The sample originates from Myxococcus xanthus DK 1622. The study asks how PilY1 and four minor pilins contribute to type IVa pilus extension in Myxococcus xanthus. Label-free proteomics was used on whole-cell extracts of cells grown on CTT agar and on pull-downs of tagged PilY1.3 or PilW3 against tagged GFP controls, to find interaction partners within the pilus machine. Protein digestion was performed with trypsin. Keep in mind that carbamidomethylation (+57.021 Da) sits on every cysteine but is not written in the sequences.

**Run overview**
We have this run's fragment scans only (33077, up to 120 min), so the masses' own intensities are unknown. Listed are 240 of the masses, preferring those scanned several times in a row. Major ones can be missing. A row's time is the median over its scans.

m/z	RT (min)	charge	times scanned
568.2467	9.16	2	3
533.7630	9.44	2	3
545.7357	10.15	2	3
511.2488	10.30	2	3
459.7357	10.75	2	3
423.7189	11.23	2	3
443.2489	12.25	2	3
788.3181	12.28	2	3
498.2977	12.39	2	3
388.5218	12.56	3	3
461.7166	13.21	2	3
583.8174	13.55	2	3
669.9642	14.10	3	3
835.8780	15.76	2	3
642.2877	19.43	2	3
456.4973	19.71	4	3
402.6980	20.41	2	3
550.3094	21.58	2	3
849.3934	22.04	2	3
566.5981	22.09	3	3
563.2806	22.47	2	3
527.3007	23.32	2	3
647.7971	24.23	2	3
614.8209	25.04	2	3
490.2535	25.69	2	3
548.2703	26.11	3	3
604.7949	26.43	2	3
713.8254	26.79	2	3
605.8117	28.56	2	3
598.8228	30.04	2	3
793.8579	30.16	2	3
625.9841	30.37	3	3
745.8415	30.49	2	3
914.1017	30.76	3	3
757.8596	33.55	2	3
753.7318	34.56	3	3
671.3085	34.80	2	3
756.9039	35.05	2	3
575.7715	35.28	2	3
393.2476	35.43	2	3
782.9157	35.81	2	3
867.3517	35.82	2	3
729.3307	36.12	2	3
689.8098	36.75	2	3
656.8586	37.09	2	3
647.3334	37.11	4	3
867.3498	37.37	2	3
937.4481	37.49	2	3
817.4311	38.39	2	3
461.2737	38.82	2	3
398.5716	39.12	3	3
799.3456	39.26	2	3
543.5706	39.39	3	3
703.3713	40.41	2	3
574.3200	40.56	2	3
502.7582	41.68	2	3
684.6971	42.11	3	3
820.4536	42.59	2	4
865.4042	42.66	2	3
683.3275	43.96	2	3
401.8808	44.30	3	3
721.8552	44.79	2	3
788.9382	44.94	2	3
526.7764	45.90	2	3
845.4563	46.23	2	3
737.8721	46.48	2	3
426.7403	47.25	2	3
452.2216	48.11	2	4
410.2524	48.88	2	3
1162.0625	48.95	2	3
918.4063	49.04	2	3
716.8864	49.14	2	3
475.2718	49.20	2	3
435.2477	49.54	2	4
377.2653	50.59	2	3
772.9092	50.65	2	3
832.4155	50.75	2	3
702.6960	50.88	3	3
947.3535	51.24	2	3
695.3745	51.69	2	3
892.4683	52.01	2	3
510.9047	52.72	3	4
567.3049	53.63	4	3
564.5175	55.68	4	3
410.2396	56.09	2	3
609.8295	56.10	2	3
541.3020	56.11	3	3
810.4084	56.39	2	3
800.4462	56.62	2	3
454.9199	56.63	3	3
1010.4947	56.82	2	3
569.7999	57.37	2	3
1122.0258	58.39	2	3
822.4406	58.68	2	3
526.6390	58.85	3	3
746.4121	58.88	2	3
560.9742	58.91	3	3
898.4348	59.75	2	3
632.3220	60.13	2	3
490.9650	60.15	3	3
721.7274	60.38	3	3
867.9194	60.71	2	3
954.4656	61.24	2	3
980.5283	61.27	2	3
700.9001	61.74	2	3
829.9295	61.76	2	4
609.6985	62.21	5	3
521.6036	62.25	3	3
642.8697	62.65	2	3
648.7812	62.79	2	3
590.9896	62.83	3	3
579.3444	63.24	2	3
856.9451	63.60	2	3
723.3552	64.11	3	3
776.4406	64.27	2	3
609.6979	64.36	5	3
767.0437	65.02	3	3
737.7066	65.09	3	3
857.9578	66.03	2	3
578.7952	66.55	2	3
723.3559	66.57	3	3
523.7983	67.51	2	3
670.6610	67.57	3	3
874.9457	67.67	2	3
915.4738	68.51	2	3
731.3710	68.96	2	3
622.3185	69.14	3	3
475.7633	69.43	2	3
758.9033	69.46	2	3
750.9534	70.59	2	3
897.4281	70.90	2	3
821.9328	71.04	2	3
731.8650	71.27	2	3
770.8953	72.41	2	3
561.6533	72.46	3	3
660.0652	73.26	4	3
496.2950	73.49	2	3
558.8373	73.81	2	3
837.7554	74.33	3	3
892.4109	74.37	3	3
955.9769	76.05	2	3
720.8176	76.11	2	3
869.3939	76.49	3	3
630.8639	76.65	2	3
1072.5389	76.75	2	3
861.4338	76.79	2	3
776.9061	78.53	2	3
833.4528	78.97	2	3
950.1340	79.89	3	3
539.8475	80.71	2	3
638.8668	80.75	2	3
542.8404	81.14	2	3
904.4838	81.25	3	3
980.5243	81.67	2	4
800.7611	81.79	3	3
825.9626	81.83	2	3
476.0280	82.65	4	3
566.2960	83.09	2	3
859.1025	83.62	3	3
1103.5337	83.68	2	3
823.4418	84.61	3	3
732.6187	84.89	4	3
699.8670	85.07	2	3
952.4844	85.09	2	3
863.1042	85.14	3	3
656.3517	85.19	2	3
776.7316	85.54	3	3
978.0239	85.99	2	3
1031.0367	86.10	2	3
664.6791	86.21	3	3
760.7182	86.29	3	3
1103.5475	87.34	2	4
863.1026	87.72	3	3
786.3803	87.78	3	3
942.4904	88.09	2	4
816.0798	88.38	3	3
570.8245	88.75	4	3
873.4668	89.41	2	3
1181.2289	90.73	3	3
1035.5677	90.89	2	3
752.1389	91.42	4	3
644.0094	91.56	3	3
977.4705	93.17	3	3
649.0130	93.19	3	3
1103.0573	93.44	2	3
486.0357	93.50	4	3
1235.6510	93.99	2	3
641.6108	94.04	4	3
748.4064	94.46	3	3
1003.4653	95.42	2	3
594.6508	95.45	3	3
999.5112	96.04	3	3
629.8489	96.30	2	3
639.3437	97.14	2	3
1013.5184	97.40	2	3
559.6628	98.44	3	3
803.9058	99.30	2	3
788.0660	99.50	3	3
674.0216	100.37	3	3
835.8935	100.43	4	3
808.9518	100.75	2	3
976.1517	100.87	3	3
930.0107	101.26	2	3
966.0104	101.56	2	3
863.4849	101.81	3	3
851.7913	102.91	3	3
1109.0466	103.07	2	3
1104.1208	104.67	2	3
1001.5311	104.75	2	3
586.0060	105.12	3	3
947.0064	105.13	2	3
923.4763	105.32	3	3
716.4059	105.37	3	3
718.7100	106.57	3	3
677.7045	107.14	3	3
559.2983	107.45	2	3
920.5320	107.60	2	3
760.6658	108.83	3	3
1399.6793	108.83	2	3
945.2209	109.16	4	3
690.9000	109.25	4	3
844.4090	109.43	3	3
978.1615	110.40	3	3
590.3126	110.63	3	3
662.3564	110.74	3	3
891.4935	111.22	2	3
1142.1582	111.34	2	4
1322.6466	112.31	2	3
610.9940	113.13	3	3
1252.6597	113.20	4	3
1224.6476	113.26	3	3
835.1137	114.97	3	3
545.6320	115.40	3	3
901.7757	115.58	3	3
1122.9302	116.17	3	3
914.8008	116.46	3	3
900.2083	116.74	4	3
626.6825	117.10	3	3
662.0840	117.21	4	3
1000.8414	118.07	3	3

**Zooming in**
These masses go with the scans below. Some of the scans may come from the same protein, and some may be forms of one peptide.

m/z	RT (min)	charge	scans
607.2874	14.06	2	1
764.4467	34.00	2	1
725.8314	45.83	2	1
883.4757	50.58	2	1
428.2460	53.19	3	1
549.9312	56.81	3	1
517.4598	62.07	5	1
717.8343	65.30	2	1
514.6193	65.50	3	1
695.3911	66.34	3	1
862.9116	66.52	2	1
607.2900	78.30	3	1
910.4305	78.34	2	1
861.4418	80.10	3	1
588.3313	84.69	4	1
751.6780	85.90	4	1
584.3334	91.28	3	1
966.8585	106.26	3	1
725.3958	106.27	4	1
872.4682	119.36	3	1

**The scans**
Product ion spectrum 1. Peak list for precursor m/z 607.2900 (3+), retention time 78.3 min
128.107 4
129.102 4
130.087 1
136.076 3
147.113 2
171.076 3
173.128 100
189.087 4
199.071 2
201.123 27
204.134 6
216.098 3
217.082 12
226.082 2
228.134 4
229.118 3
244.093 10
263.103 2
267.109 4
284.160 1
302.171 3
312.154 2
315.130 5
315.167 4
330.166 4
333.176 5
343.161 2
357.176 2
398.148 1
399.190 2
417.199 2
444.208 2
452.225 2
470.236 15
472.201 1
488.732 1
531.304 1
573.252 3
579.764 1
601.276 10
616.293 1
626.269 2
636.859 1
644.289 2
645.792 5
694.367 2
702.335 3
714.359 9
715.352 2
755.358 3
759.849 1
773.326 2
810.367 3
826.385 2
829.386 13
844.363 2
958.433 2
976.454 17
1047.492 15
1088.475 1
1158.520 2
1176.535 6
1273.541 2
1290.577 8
Matched peaks:
* 129.10 = y1-H2O
* 130.09 = y1-NH3
* 147.11 = y1
* 173.13 = a2
* 189.09 = int TD-CO
* 199.07 = int TD-H2O
* 201.12 = b2
* 204.13 = y2
* 216.10 = int NE-CO
* 217.08 = int TD
* 226.08 = int NE-H2O
* 228.13 = int IN
* 229.12 = int DI
* 244.09 = int NE
* 263.10 = int FD
* 267.11 = int HE
* 284.16 = b3-H2O
* 302.17 = b3
* 312.15 = int LTD-H2O
* 315.13 = int NEA
* 315.17 = y3-H2O
* 330.17 = int LTD
* 333.18 = y3
* 343.16 = int DIN
* 357.18 = int INE
* 398.15 = int MHE
* 399.19 = b4-H2O
* 417.20 = b4
* 444.21 = int TDIN
* 452.23 = y4-H2O
* 470.24 = y4
* 472.20 = int DINE
* 488.73 = y8^2
* 579.76 = y10-H2O^2
* 601.28 = y5
* 645.79 = y11^2
* 702.34 = y12^2
* 714.36 = y6
* 755.36 = b7-H2O
* 759.85 = y13^2
* 810.37 = y14^2
* 829.39 = y7
* 976.45 = y8
* 1047.49 = y9
* 1158.52 = y10-H2O
* 1176.54 = y10
* 1273.54 = y11-NH3
* 1290.58 = y11
Plausible peptides:
1. SLTDINEAFDLMHEGK (99%)

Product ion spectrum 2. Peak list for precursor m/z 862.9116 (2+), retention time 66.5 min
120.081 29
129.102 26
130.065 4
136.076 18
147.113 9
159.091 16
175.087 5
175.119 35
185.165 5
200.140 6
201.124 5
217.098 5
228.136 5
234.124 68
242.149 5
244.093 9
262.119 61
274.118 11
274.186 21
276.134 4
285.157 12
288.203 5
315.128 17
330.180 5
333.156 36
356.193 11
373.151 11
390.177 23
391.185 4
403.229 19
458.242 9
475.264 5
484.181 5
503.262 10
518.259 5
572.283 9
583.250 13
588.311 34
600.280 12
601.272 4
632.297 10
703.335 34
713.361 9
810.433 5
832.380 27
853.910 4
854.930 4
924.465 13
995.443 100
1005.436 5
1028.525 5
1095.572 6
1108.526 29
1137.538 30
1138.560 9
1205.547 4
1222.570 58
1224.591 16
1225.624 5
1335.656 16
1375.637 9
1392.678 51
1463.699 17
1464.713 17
Matched peaks:
* 120.08 = imm(F)
* 136.08 = imm(Y)
* 175.12 = y1
* 200.14 = int LN-CO
* 228.14 = int LN
* 234.12 = a2
* 242.15 = int AGL
* 262.12 = b2
* 274.19 = y2
* 276.13 = int FAG
* 285.16 = int GLN
* 315.13 = int EAN
* 333.16 = b3
* 356.19 = int AGLN
* 373.15 = b4-NH3
* 390.18 = b4
* 403.23 = y3
* 475.26 = a5
* 503.26 = b5
* 518.26 = y4
* 600.28 = b6-NH3
* 632.30 = y5
* 703.34 = y6
* 713.36 = b7-NH3
* 832.38 = y7
* 853.91 = p-H2O^2
* 995.44 = y8
* 1108.53 = y9
* 1205.55 = y10-NH3
* 1222.57 = y10
* 1335.66 = y11
* 1375.64 = y12-NH3
* 1392.68 = y12
* 1463.70 = y13
* 1464.71 = y13+i
Plausible peptides:
1. NFAGLNIYEANDEVR (99%)

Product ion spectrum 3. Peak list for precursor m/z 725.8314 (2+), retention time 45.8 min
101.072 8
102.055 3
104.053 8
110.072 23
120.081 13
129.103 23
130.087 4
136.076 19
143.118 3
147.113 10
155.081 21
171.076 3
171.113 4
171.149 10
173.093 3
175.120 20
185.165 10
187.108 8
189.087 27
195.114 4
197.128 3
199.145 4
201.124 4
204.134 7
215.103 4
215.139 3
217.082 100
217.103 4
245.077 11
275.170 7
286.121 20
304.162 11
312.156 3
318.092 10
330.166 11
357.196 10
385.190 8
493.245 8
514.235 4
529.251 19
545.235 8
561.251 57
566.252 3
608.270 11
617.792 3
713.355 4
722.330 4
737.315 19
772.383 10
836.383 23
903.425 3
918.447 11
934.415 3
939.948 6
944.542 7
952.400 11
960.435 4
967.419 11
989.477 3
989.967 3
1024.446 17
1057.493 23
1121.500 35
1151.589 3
Matched peaks:
* 102.06 = imm(E)
* 104.05 = imm(M)
* 129.10 = y1-H2O
* 130.09 = y1-NH3
* 147.11 = y1
* 155.08 = int PG
* 187.11 = y2-NH3
* 189.09 = a2
* 204.13 = y2
* 217.08 = b2
* 245.08 = int ED
* 275.17 = y3
* 286.12 = int PGM
* 312.16 = b3-H2O
* 330.17 = b3
* 385.19 = int PGMV
* 493.25 = y5
* 514.24 = int PGMVE
* 529.25 = y11-CH4SO^2
* 561.25 = y11^2
* 608.27 = y6
* 617.79 = y12^2
* 737.32 = y7
* 772.38 = y8-CH4SO
* 836.38 = y8
* 903.43 = y9-CH4SO
* 967.42 = y9
* 1024.45 = y10
* 1057.49 = y11-CH4SO
* 1121.50 = y11
Plausible peptides:
1. SELPGMVEDAM(+15.99)AGK (90%)
2. SELPGMVEDAMSGK (5%)

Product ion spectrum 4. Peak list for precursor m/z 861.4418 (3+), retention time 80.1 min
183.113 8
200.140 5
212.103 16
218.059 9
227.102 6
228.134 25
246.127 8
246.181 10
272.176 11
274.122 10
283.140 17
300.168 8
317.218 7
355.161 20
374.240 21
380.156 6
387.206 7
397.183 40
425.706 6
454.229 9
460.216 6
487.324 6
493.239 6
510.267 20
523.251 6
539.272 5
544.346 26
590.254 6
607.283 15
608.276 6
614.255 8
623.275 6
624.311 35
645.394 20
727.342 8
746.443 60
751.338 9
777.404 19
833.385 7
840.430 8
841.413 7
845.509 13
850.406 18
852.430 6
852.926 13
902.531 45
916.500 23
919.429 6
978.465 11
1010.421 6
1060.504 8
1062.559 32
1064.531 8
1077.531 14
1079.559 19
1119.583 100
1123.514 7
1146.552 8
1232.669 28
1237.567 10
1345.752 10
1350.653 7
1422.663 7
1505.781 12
Matched peaks:
* 200.14 = a2
* 212.10 = int NP
* 218.06 = int GC
* 227.10 = int PE
* 228.13 = b2
* 246.13 = int CL-CO
* 246.18 = y2
* 274.12 = int CL
* 283.14 = int PNA
* 317.22 = y3
* 355.16 = int PEQ
* 374.24 = y4
* 387.21 = int CLL
* 397.18 = int NPNA
* 454.23 = int PEQV
* 487.32 = y5
* 493.24 = b5-NH3
* 510.27 = b5
* 544.35 = y6
* 607.28 = b6-NH3
* 623.28 = int PNANPE
* 624.31 = b6
* 645.39 = y7
* 727.34 = int PEQVCL
* 746.44 = y8
* 833.39 = b8-NH3
* 845.51 = y9
* 850.41 = b8
* 902.53 = y10
* 978.47 = b9
* 1060.50 = b10-NH3
* 1062.56 = y11
* 1077.53 = b10
* 1119.58 = y12
* 1232.67 = y13
* 1237.57 = b11
* 1345.75 = y14
* 1350.65 = b12
* 1505.78 = y15
Plausible peptides:
1. INPNANPEQVCLLGCGVTTGLGAVK (99%)

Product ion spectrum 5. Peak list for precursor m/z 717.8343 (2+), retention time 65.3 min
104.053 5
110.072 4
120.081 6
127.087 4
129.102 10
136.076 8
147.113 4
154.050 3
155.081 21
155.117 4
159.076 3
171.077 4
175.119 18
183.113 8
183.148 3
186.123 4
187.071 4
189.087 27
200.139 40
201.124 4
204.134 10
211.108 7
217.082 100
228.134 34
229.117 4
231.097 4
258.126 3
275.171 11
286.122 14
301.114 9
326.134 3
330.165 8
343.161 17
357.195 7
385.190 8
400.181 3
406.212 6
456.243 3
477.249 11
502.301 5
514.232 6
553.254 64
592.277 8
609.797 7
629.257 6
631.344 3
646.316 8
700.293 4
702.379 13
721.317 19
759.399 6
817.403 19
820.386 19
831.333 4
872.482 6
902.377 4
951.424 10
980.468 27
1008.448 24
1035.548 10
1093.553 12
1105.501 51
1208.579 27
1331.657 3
Against scan 3, this peptide measures about 15.99 Da lighter. Recurring here: scan 3's b2, b3, y1, y2 and y3. Moved by the same mass: scan 3's y5 to 477.25, y6 to 592.28, y7 to 721.32, y8 to 820.39, y9 to 951.42.
Matched peaks:
* 104.05 = imm(M)
* 127.09 = int PG-CO
* 129.10 = y1-H2O
* 147.11 = y1
* 155.08 = int PG
* 159.08 = int DA-CO
* 186.12 = y2-H2O
* 187.07 = int DA
* 189.09 = a2
* 201.12 = int VE-CO
* 204.13 = y2
* 211.11 = int VE-H2O
* 217.08 = b2
* 229.12 = int VE
* 275.17 = y3
* 286.12 = int PGM
* 330.17 = b3
* 385.19 = int PGMV
* 406.21 = y4
* 477.25 = y5
* 514.23 = int PGMVE
* 553.25 = y11^2
* 592.28 = y6
* 609.80 = y12^2
* 629.26 = int PGMVED
* 721.32 = y7
* 820.39 = y8
* 951.42 = y9
* 1008.45 = y10
* 1105.50 = y11
Plausible peptides:
1. SELPGMVEDAMAGK (99%)
Looks chimeric with: NLDLYDAEVIDR, 2+, precursor 718.36. Ions: y1 175.12, b2 228.13, b3 343.16, b4 456.24, y4 502.30, y5 631.34, y6 702.38, y7 817.40, y8 980.47, y9 1093.55, y10 1208.58

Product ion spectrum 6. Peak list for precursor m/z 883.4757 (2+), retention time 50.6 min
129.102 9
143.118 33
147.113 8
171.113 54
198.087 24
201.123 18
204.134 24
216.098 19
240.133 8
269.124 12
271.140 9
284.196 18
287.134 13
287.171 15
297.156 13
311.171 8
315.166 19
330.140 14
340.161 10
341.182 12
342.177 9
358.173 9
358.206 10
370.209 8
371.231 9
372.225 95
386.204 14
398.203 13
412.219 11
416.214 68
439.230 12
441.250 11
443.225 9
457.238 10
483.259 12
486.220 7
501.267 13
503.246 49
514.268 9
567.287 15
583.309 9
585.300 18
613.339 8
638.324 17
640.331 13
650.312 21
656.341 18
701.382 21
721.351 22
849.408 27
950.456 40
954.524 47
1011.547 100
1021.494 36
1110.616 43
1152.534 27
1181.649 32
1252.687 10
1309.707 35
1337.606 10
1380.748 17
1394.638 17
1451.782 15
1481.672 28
Matched peaks:
* 129.10 = y1-H2O
* 147.11 = y1
* 198.09 = b3-H2O
* 201.12 = y2-NH3
* 216.10 = b3
* 271.14 = int AAGA
* 287.17 = a4
* 297.16 = b4-H2O
* 311.17 = int VGPG
* 315.17 = b4
* 341.18 = int PGVS
* 358.21 = a5
* 372.23 = y4
* 386.20 = b5
* 439.23 = b6-H2O
* 457.24 = b6
* 483.26 = y5-H2O
* 501.27 = y5
* 514.27 = b7
* 567.29 = b8-H2O
* 583.31 = int PGVSLE
* 585.30 = b8
* 638.32 = b9-H2O
* 656.34 = b9
* 701.38 = y7
* 954.52 = y10
* 1011.55 = y11
* 1110.62 = y12
* 1181.65 = y13
* 1252.69 = y14
* 1309.71 = y15
* 1380.75 = y16
* 1451.78 = y17
Plausible peptides:
1. GSAVAAGAAVGPGVSLEPGAK (99%)
Looks chimeric with: AVISGGQMATGAAFSPDGK, 2+, precursor 882.93. Ions: b2 171.11, y2 204.13, b3 284.20, b4 371.23, y4 416.21, y5 503.25, y6 650.31, y7 721.35, y9 849.41, y10 950.46, y11 1021.49, y12 1152.53, y14 1337.61, y15 1394.64, y16 1481.67

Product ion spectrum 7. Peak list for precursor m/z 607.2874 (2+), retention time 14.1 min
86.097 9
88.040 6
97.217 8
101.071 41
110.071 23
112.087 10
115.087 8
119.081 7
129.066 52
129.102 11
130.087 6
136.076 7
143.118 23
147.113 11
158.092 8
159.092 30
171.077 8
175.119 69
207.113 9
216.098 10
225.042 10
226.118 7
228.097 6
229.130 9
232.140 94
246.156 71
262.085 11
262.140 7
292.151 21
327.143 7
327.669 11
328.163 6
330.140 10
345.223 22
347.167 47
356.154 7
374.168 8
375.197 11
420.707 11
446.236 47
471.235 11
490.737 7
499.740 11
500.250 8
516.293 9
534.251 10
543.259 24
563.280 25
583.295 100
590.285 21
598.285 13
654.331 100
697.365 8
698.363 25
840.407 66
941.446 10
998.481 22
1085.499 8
Matched peaks:
* 101.07 = a2
* 110.07 = imm(H)
* 112.09 = imm(R-NH3)
* 129.07 = b2
* 158.09 = y1-NH3
* 159.09 = imm(W)
* 175.12 = y1
* 216.10 = b3
* 229.13 = y2-NH3
* 246.16 = y2
* 327.67 = y6^2
* 356.15 = b5-H2O
* 374.17 = b5
* 375.20 = y3
* 420.71 = y7^2
* 446.24 = y4
* 471.24 = y8^2
* 490.74 = y9-H2O^2
* 499.74 = y9^2
* 534.25 = y10-H2O^2
* 543.26 = y10^2
* 583.30 = y5
* 598.29 = p-H2O^2
* 654.33 = y6
* 840.41 = y7
* 998.48 = y9
* 1085.50 = y10
Plausible peptides:
1. GASGTWAHAEAR (99%)

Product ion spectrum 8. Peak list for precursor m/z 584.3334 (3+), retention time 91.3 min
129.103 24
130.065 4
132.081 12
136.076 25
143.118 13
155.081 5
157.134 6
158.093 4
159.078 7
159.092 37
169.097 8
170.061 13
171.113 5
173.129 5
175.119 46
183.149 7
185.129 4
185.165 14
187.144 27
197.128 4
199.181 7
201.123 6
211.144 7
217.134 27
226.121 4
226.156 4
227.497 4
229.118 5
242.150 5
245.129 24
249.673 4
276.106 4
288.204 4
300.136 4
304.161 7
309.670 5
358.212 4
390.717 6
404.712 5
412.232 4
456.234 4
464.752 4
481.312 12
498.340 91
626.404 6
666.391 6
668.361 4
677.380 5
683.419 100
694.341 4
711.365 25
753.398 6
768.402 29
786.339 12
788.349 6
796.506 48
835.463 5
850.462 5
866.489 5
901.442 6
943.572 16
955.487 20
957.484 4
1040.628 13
Matched peaks:
* 143.12 = int LG-CO
* 158.09 = y1-NH3
* 159.09 = imm(W)
* 169.10 = int PA
* 171.11 = int LG
* 175.12 = y1
* 183.15 = int PL-CO
* 211.14 = int PL
* 217.13 = int PF-CO
* 226.12 = int QP
* 226.16 = int PK
* 245.13 = int PF
* 249.67 = y4^2
* 288.20 = y2
* 300.14 = int PAM
* 358.21 = int PFL
* 404.71 = b7^2
* 412.23 = b3
* 481.31 = y4-NH3
* 498.34 = y4
* 626.40 = y5
* 666.39 = y6-NH3
* 683.42 = y6
* 694.34 = b6-NH3
* 711.37 = b6
* 796.51 = y7
* 943.57 = y8
* 955.49 = b8
* 1040.63 = y9
Plausible peptides:
1. WPKPAMPFLGQPLLR (99%)

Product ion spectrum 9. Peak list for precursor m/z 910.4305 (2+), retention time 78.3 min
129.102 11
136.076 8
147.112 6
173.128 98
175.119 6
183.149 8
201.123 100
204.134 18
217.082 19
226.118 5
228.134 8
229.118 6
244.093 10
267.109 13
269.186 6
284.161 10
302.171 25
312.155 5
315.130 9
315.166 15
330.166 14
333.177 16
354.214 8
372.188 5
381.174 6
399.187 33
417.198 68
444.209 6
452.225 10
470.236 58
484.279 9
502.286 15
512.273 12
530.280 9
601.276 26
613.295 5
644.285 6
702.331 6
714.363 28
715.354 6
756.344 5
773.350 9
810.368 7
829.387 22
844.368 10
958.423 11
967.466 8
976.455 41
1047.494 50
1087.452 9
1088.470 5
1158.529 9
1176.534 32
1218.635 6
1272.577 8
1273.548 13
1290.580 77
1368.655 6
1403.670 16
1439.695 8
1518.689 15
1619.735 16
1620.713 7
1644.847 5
Same neutral mass as scan 1, in a different charge state and at about the same time. Shared peaks include that scan's y6, y7, y8, y9, y10, y11, y12^2 and y14^2.
Matched peaks:
* 129.10 = y1-H2O
* 147.11 = y1
* 173.13 = a2
* 201.12 = b2
* 204.13 = y2
* 217.08 = int TD
* 228.13 = int IN
* 229.12 = int DI
* 244.09 = int NE
* 267.11 = int HE
* 284.16 = b3-H2O
* 302.17 = b3
* 312.16 = int LTD-H2O
* 315.13 = int NEA
* 315.17 = y3-H2O
* 330.17 = int LTD
* 333.18 = y3
* 399.19 = b4-H2O
* 417.20 = b4
* 444.21 = int TDIN
* 452.23 = y4-H2O
* 470.24 = y4
* 502.29 = a5
* 512.27 = b5-H2O
* 530.28 = b5
* 601.28 = y5
* 702.33 = y12^2
* 714.36 = y6
* 756.34 = b7-NH3
* 810.37 = y14^2
* 829.39 = y7
* 976.46 = y8
* 1047.49 = y9
* 1158.53 = y10-H2O
* 1176.53 = y10
* 1272.58 = y11-H2O
* 1273.55 = y11-NH3
* 1290.58 = y11
* 1403.67 = y12
* 1518.69 = y13
* 1619.74 = y14
Plausible peptides:
1. SLTDINEAFDLMHEGK (99%)
Looks chimeric with: GPAGVAGAATTPEWGFGFK, 2+, precursor 910.95. Ions: b3 226.12, y8 967.47, y13 1368.66, y14 1439.70

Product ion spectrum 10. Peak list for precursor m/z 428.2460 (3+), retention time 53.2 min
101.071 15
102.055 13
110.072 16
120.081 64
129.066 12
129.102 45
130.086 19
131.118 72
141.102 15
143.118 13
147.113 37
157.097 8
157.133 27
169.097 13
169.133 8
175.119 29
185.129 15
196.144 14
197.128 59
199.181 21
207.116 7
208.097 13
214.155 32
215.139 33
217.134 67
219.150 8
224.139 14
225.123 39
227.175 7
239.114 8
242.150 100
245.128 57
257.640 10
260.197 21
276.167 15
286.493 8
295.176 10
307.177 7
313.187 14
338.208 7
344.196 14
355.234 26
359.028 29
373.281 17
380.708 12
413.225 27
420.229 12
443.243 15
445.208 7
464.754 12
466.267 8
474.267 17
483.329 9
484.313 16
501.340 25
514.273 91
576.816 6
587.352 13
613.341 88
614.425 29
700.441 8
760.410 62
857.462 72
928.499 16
Matched peaks:
* 101.07 = imm(Q)
* 110.07 = imm(H)
* 120.08 = imm(F)
* 141.10 = int AP-CO
* 157.13 = int LA-CO
* 169.10 = int AP
* 175.12 = y1
* 185.13 = int LA
* 207.12 = y3^2
* 214.16 = a2
* 217.13 = int PF-CO
* 224.14 = b2-H2O
* 225.12 = b2-NH3
* 239.11 = int TH
* 242.15 = b2
* 245.13 = int PF
* 257.64 = y4^2
* 276.17 = y2
* 307.18 = y5^2
* 313.19 = int QLA
* 338.21 = b3-NH3
* 344.20 = int PFV
* 355.23 = b3
* 380.71 = y6^2
* 413.23 = y3
* 420.23 = y7-H2O^2
* 464.75 = y8^2
* 514.27 = y4
* 576.82 = y10-NH3^2
* 613.34 = y5
* 760.41 = y6
* 857.46 = y7
* 928.50 = y8
Plausible peptides:
1. IQLAPFVTHTR (99%)

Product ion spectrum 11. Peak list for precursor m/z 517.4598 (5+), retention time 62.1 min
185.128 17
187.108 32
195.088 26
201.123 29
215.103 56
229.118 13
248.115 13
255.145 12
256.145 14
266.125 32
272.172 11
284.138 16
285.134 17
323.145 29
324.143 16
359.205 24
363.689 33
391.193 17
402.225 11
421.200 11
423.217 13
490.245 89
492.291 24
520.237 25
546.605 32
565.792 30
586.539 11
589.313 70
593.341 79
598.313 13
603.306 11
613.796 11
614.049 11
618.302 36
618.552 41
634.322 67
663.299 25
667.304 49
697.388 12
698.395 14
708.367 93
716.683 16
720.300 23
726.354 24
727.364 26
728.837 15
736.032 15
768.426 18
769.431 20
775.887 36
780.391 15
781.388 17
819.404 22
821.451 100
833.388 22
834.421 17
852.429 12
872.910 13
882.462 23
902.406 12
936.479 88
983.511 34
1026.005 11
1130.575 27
Matched peaks:
* 185.13 = b2
* 195.09 = int GH
* 201.12 = int LS
* 255.15 = y2-NH3
* 256.15 = int PW-CO
* 266.13 = int AGH
* 272.17 = y2
* 284.14 = int PW
* 285.13 = int HF
* 323.15 = int AGHG
* 324.14 = int WH
* 359.21 = y3
* 363.69 = y6^2
* 421.20 = int PWH
* 423.22 = y11^3
* 490.25 = y4
* 546.61 = y14^3
* 589.31 = y5
* 603.31 = y16^3
* 634.32 = y11^2
* 708.37 = y6-H2O
* 716.68 = y20^3
* 775.89 = y13^2
* 781.39 = y22^3
* 819.40 = y14^2
* 833.39 = b10
* 882.46 = y8
* 983.51 = y9
* 1026.01 = y19^2
Plausible peptides:
1. IAGHGPGGEGLSPWHFTGVHVMSPR (99%)
Looks chimeric with: KDPGLSVAIFESER, 3+, precursor 516.61. Ions: y3 391.19, y4 520.24, y5 667.30, b7 697.39, b8 768.43, y6 780.39

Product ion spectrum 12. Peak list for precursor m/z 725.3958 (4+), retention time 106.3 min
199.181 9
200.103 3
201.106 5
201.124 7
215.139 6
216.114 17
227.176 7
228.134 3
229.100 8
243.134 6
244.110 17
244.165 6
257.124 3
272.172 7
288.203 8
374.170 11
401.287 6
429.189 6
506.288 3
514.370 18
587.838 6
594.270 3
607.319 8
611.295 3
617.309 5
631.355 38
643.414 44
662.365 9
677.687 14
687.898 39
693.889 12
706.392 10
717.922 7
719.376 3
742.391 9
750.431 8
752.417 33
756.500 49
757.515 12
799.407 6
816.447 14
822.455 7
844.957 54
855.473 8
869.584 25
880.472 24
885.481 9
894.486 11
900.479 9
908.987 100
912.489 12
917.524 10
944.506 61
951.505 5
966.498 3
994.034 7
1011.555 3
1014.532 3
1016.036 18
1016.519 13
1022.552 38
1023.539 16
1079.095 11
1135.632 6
Matched peaks:
* 199.18 = int II-CO
* 200.10 = int AGA
* 201.12 = int SI
* 215.14 = int EI-CO
* 216.11 = a2
* 227.18 = int II
* 228.13 = int GVA
* 243.13 = int EI
* 244.11 = b2
* 257.12 = int AGQ
* 429.19 = b4
* 587.84 = y10^2
* 611.30 = b6-H2O
* 631.36 = y11^2
* 687.90 = y12^2
* 742.39 = b7
* 752.42 = y13^2
* 816.45 = y14^2
* 844.96 = y15^2
* 855.47 = b8
* 880.47 = y16^2
* 894.49 = b9-H2O
* 908.99 = y17^2
* 912.49 = b9
* 917.52 = y8
* 944.51 = y18^2
* 994.03 = y19^2
* 1011.56 = b10
* 1022.55 = y20^2
* 1079.10 = y21^2
* 1135.63 = y22^2
Plausible peptides:
1. GWGQSIIIGVAGAGQEISTRPFQLVTGR (99%)

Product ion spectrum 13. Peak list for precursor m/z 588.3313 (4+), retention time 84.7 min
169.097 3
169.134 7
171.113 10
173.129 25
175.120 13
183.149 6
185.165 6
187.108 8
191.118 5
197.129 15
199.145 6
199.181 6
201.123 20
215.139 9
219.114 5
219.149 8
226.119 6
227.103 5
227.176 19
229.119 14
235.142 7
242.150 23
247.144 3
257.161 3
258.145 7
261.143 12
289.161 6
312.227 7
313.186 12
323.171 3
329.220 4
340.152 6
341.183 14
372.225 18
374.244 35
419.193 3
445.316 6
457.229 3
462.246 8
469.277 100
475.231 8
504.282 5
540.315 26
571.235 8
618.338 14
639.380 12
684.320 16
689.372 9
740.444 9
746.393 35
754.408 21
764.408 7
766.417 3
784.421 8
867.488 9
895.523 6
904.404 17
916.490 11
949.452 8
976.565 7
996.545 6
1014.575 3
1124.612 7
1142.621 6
Matched peaks:
* 235.14 = y4^2
* 242.15 = b3
* 257.16 = y2-H2O
* 258.15 = y2-NH3
* 313.19 = b4
* 323.17 = int PPQ
* 372.23 = y3
* 419.19 = int AFEA
* 457.23 = int VELD
* 469.28 = y4
* 540.32 = y5
* 639.38 = y6
* 754.41 = y7
* 867.49 = y8
* 996.55 = y9
* 1124.61 = b12-H2O
* 1142.62 = b12
Plausible peptides:
1. AAVAFEAGKPLSIVELDVAPPQK (90%)

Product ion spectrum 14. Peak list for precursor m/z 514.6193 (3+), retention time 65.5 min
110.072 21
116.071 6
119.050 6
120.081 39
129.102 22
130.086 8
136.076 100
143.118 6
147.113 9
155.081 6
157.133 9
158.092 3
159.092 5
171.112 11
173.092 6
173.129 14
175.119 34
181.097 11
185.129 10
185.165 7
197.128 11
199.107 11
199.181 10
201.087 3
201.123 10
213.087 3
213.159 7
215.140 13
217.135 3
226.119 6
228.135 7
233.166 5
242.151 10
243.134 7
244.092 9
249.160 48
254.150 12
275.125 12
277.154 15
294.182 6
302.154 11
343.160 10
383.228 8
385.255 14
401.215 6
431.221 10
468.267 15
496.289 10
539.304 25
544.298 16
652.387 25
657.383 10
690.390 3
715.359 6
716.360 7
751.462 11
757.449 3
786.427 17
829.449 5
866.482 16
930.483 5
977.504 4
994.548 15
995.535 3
Matched peaks:
* 110.07 = imm(H)
* 136.08 = imm(Y)
* 155.08 = int AT-H2O
* 157.13 = int LA-CO
* 158.09 = y1-NH3
* 173.09 = int AT
* 173.13 = int TV-CO
* 175.12 = y1
* 185.13 = int LA
* 185.17 = int VL-CO
* 201.12 = int TV
* 213.16 = int VL
* 228.14 = int VQ
* 242.15 = int LAG
* 244.09 = int QD
* 249.16 = a2
* 277.15 = b2
* 343.16 = int VQD
* 468.27 = y4
* 539.30 = y5
* 652.39 = y6
* 751.46 = y7
* 866.48 = y8
* 977.50 = y9-NH3
* 994.55 = y9
Plausible peptides:
1. YLATVQDVLAGHVR (99%)

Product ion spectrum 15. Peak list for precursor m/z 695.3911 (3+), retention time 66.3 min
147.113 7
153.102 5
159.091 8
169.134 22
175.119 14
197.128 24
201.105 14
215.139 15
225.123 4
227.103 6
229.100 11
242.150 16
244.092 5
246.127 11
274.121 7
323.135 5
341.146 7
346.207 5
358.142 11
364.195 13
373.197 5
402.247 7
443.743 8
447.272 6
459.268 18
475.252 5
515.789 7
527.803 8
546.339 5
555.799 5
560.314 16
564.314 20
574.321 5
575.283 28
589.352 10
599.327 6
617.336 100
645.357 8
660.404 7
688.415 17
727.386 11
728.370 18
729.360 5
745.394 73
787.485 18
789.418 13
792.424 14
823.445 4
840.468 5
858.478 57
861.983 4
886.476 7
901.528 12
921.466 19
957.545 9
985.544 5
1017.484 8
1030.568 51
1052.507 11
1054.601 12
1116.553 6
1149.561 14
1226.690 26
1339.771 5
Matched peaks:
* 169.13 = int PV-CO
* 175.12 = y1
* 197.13 = int PV
* 227.10 = int EP
* 242.15 = b3
* 244.09 = int NE
* 323.14 = int NEP-H2O
* 341.15 = int NEP
* 364.20 = y8-H2O^2
* 373.20 = y8^2
* 402.25 = y4
* 447.27 = int PLHV
* 459.27 = y5
* 515.79 = b10^2
* 527.80 = y11^2
* 546.34 = int PLHVV
* 555.80 = b11-NH3^2
* 560.31 = y6
* 564.31 = b11^2
* 589.35 = b6
* 599.33 = y7-H2O
* 617.34 = y7
* 688.42 = b7
* 727.39 = y8-H2O
* 728.37 = y8-NH3
* 745.39 = y8
* 787.49 = b8
* 840.47 = y9-H2O
* 858.48 = y9
* 901.53 = b9
* 957.55 = y10
* 1030.57 = b10
* 1054.60 = y11
* 1226.69 = b12
* 1339.77 = b13
Plausible peptides:
1. AGLPLHVVNEPVIQGTGGGIR (99%)
Looks chimeric with: ELPMEFAVEAQK, 2+, precursor 696.35. Ions: y1 147.11, y3 346.21, y4 475.25, y5 574.32, y6 645.36, y7 792.42, y8 921.47, y9 1052.51, y10 1149.56

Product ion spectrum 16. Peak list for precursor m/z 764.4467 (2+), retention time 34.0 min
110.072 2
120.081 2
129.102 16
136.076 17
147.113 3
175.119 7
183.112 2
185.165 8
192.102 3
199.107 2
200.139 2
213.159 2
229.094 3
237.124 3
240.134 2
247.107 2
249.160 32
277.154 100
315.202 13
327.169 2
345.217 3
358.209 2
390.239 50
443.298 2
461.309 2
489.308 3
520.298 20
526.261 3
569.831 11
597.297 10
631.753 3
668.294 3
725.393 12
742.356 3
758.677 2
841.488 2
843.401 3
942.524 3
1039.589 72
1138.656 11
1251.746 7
Matched peaks:
* 129.10 = y1-H2O
* 136.08 = imm(Y)
* 147.11 = y1
* 185.17 = int IV-CO
* 199.11 = int PT
* 200.14 = y2-H2O
* 213.16 = int IV
* 249.16 = a2
* 277.15 = b2
* 315.20 = y3
* 327.17 = int PTQ
* 390.24 = b3
* 443.30 = y4
* 461.31 = a4
* 489.31 = b4
* 520.30 = y10^2
* 526.26 = int PTQQA
* 569.83 = y11^2
* 597.30 = int PTQQAA
* 841.49 = y8
* 1039.59 = y10
* 1138.66 = y11
* 1251.75 = y12
Plausible peptides:
1. IYIVPTQQAAKPAK (99%)

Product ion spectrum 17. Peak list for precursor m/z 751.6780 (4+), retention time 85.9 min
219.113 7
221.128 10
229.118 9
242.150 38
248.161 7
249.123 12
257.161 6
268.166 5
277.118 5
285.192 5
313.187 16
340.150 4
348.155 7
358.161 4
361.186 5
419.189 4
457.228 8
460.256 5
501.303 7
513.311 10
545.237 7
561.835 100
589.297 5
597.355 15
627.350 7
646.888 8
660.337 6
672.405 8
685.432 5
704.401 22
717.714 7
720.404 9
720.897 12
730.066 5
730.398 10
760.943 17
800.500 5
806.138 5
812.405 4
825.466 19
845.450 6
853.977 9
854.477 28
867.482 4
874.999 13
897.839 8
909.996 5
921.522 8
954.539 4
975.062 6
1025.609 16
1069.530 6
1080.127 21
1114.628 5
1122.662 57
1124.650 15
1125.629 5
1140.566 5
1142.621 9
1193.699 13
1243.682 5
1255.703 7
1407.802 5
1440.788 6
Against scan 13, the neutral mass is about 653.39 Da heavier. The peaks in common include that scan's b3, b4 and b12. Moved by the same mass, divided by the ion's charge: scan 13's y3 to 1025.61 (y9 here), y4 to 1122.66 (y10 here), y4^2 to 561.84 (y10^2 here), y5 to 1193.70 (y11 here), y7 to 1407.80 (y13 here).
Matched peaks:
* 219.11 = int AF
* 229.12 = int VE
* 242.15 = b3
* 249.12 = int FE-CO
* 257.16 = y2-NH3
* 268.17 = int VAP
* 277.12 = int FE
* 285.19 = a4
* 313.19 = b4
* 340.15 = int ELD-H2O
* 348.16 = int AFE
* 358.16 = int ELD
* 419.19 = int AFEA
* 457.23 = int VELD
* 460.26 = b5
* 513.31 = y9^2
* 561.84 = y10^2
* 589.30 = b6
* 597.36 = y11^2
* 646.89 = y12^2
* 660.34 = b7
* 672.41 = y6
* 704.40 = y13^2
* 760.94 = y14^2
* 800.50 = y7
* 825.47 = y15^2
* 845.45 = b9
* 875.00 = y16^2
* 897.84 = y25^3
* 921.52 = y26^3
* 954.54 = y27^3
* 975.06 = y18^2
* 1025.61 = y9
* 1080.13 = y20^2
* 1114.63 = a12
* 1122.66 = y10
* 1142.62 = b12
* 1193.70 = y11
* 1255.70 = b13
* 1407.80 = y13
Plausible peptides:
1. AAVAFEAGKPLSIVELDVAPPQKGEVLVR (99%)

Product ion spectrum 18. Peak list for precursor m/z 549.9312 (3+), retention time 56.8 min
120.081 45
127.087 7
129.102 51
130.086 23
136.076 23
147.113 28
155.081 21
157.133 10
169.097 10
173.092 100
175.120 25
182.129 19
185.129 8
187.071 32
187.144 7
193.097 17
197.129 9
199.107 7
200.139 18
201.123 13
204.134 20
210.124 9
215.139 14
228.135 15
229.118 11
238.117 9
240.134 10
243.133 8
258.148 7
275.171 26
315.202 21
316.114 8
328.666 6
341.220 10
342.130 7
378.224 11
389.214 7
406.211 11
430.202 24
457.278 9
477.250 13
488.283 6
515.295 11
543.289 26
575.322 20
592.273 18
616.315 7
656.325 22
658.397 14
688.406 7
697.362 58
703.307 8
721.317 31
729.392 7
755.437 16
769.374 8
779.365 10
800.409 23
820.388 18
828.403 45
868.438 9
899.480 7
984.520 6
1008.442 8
Against scan 5, this peptide measures about 213.12 Da heavier. Recurring here: that scan's y2, y3, y4, y5, y6, y7, y8 and y10. Moved by the same mass: that scan's b2 to 430.20 (b4 here), b3 to 543.29 (b5 here).
Matched peaks:
* 129.10 = y1-H2O
* 130.09 = y1-NH3
* 147.11 = y1
* 204.13 = y2
* 258.15 = y3-NH3
* 275.17 = y3
* 316.11 = int EDA
* 406.21 = y4
* 430.20 = b4
* 477.25 = y5
* 515.30 = a5
* 543.29 = b5
* 592.27 = y6
* 697.36 = b7
* 703.31 = y7-H2O
* 721.32 = y7
* 800.41 = a8
* 820.39 = y8
* 828.40 = b8
* 1008.44 = y10
Plausible peptides:
1. GRSELPGMVEDAMAGK (99%)

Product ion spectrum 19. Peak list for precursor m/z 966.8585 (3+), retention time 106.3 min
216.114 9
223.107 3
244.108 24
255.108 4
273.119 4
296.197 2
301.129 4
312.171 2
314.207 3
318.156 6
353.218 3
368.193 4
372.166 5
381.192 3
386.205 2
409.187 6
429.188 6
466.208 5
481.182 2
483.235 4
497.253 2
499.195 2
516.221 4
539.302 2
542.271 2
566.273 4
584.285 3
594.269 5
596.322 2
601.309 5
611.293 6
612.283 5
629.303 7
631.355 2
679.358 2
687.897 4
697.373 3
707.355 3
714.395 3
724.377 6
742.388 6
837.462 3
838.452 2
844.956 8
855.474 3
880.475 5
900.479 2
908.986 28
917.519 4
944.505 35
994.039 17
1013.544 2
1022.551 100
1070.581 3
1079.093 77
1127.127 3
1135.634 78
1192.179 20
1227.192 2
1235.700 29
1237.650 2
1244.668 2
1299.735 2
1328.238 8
Same neutral mass as scan 12, in a different charge state and at about the same time. The peaks in common include that scan's y15^2, y16^2, y17^2, y18^2, y19^2, y20^2, y21^2 and y22^2.
Matched peaks:
* 216.11 = a2
* 244.11 = b2
* 255.11 = int GQS-H2O
* 273.12 = int GQS
* 296.20 = int SII-H2O
* 301.13 = b3
* 314.21 = int SII
* 372.17 = int WGQ
* 386.21 = int GQSI
* 429.19 = b4
* 499.20 = b5-NH3
* 516.22 = b5
* 601.31 = a6
* 611.29 = b6-H2O
* 612.28 = b6-NH3
* 629.30 = b6
* 631.36 = y11^2
* 687.90 = y12^2
* 714.40 = a7
* 724.38 = b7-H2O
* 742.39 = b7
* 837.46 = b8-H2O
* 838.45 = b8-NH3
* 844.96 = y15^2
* 855.47 = b8
* 880.48 = y16^2
* 908.99 = y17^2
* 917.52 = y8
* 944.51 = y18^2
* 994.04 = y19^2
* 1013.54 = y20-H2O^2
* 1022.55 = y20^2
* 1070.58 = y21-NH3^2
* 1079.09 = y21^2
* 1127.13 = y22-NH3^2
* 1135.63 = y22^2
* 1192.18 = y23^2
* 1235.70 = y24^2
* 1244.67 = y11-NH3
* 1328.24 = y26^2
Plausible peptides:
1. GWGQSIIIGVAGAGQEISTRPFQLVTGR (99%)

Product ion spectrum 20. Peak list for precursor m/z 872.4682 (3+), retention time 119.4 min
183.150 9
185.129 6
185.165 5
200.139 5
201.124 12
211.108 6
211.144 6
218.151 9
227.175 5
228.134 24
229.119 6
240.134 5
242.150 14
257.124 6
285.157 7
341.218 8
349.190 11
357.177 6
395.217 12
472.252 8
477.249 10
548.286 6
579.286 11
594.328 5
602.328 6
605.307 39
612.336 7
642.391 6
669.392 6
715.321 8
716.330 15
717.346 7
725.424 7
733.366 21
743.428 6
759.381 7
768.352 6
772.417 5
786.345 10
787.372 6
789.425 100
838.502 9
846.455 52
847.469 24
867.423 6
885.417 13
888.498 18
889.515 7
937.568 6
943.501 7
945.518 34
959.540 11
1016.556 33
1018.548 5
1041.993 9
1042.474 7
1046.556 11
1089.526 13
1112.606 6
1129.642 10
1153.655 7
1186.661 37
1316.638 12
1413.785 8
Matched peaks:
* 185.13 = int LA
* 200.14 = a2
* 201.12 = y2-NH3
* 211.11 = b2-NH3
* 218.15 = y2
* 228.13 = b2
* 242.15 = int IQ
* 257.12 = int QGA
* 285.16 = int GLGG
* 341.22 = int VIQ
* 349.19 = y3
* 357.18 = b3
* 477.25 = y4
* 548.29 = y5
* 605.31 = y6
* 715.32 = b7
* 733.37 = y7
* 768.35 = b8-H2O
* 846.46 = y8
* 867.42 = b9-H2O
* 945.52 = y9
* 1016.56 = y10
* 1089.53 = b11
* 1112.61 = y11-NH3
* 1129.64 = y11
* 1186.66 = y12
* 1316.64 = b14
* 1413.79 = y15
Plausible peptides:
1. VQEGDSVAVFGLGGIGLAVIQGAQMAK (99%)

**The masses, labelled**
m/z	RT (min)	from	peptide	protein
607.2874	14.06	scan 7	GASGTWAHAEAR	Nucleotidyltransferase family protein (Q1DAQ1)
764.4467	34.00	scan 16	IYIVPTQQAAKPAK	Uncharacterized protein (Q1D8Y2)
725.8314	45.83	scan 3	SELPGMVEDAM(+15.99)AGK	S-(hydroxymethyl)glutathione dehydrogenase (Q1CWL6)
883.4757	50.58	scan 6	GSAVAAGAAVGPGVSLEPGAK	Nucleotidyltransferase family protein (Q1DAQ1)
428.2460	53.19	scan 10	IQLAPFVTHTR	S-(hydroxymethyl)glutathione dehydrogenase (Q1CWL6)
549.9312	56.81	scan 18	GRSELPGMVEDAMAGK	S-(hydroxymethyl)glutathione dehydrogenase (Q1CWL6)
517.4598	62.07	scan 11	IAGHGPGGEGLSPWHFTGVHVMSPR	Nucleotidyltransferase family protein (Q1DAQ1)
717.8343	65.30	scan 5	SELPGMVEDAMAGK	S-(hydroxymethyl)glutathione dehydrogenase (Q1CWL6)
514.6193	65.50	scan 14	YLATVQDVLAGHVR	Nucleotidyltransferase family protein (Q1DAQ1)
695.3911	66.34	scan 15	AGLPLHVVNEPVIQGTGGGIR	Nucleotidyltransferase family protein (Q1DAQ1)
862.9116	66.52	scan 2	NFAGLNIYEANDEVR	Uncharacterized protein (Q1D8Y2)
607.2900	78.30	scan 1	SLTDINEAFDLMHEGK	S-(hydroxymethyl)glutathione dehydrogenase (Q1CWL6)
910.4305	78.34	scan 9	SLTDINEAFDLMHEGK	S-(hydroxymethyl)glutathione dehydrogenase (Q1CWL6)
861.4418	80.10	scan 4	INPNANPEQVCLLGCGVTTGLGAVK	S-(hydroxymethyl)glutathione dehydrogenase (Q1CWL6)
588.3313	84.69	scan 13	AAVAFEAGKPLSIVELDVAPPQK	S-(hydroxymethyl)glutathione dehydrogenase (Q1CWL6)
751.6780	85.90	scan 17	AAVAFEAGKPLSIVELDVAPPQKGEVLVR	S-(hydroxymethyl)glutathione dehydrogenase (Q1CWL6)
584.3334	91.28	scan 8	WPKPAMPFLGQPLLR	Nucleotidyltransferase family protein (Q1DAQ1)
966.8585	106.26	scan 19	GWGQSIIIGVAGAGQEISTRPFQLVTGR	S-(hydroxymethyl)glutathione dehydrogenase (Q1CWL6)
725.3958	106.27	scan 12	GWGQSIIIGVAGAGQEISTRPFQLVTGR	S-(hydroxymethyl)glutathione dehydrogenase (Q1CWL6)
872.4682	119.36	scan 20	VQEGDSVAVFGLGGIGLAVIQGAQMAK	S-(hydroxymethyl)glutathione dehydrogenase (Q1CWL6)

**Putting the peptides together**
- Scans 1, 3, 4, 5, 9, 10, 12, 13, 17, 18, 19 and 20: 9 peptides of S-(hydroxymethyl)glutathione dehydrogenase (MXAN_7094, Q1CWL6). These scans cover residues 5-33, 155-179, 184-210, 280-307 and 319-361 of its 369 residues.
- Scans 2 and 16: 2 peptides of Uncharacterized protein (MXAN_2674, Q1D8Y2). These scans cover residues 97-125 of its 135 residues.
- Scans 6, 7, 8, 11, 14 and 15: 6 peptides of Nucleotidyltransferase family protein (MXAN_2043, Q1DAQ1). These scans cover residues 21-35, 71-91, 156-180, 226-239, 255-266 and 280-300 of its 342 residues.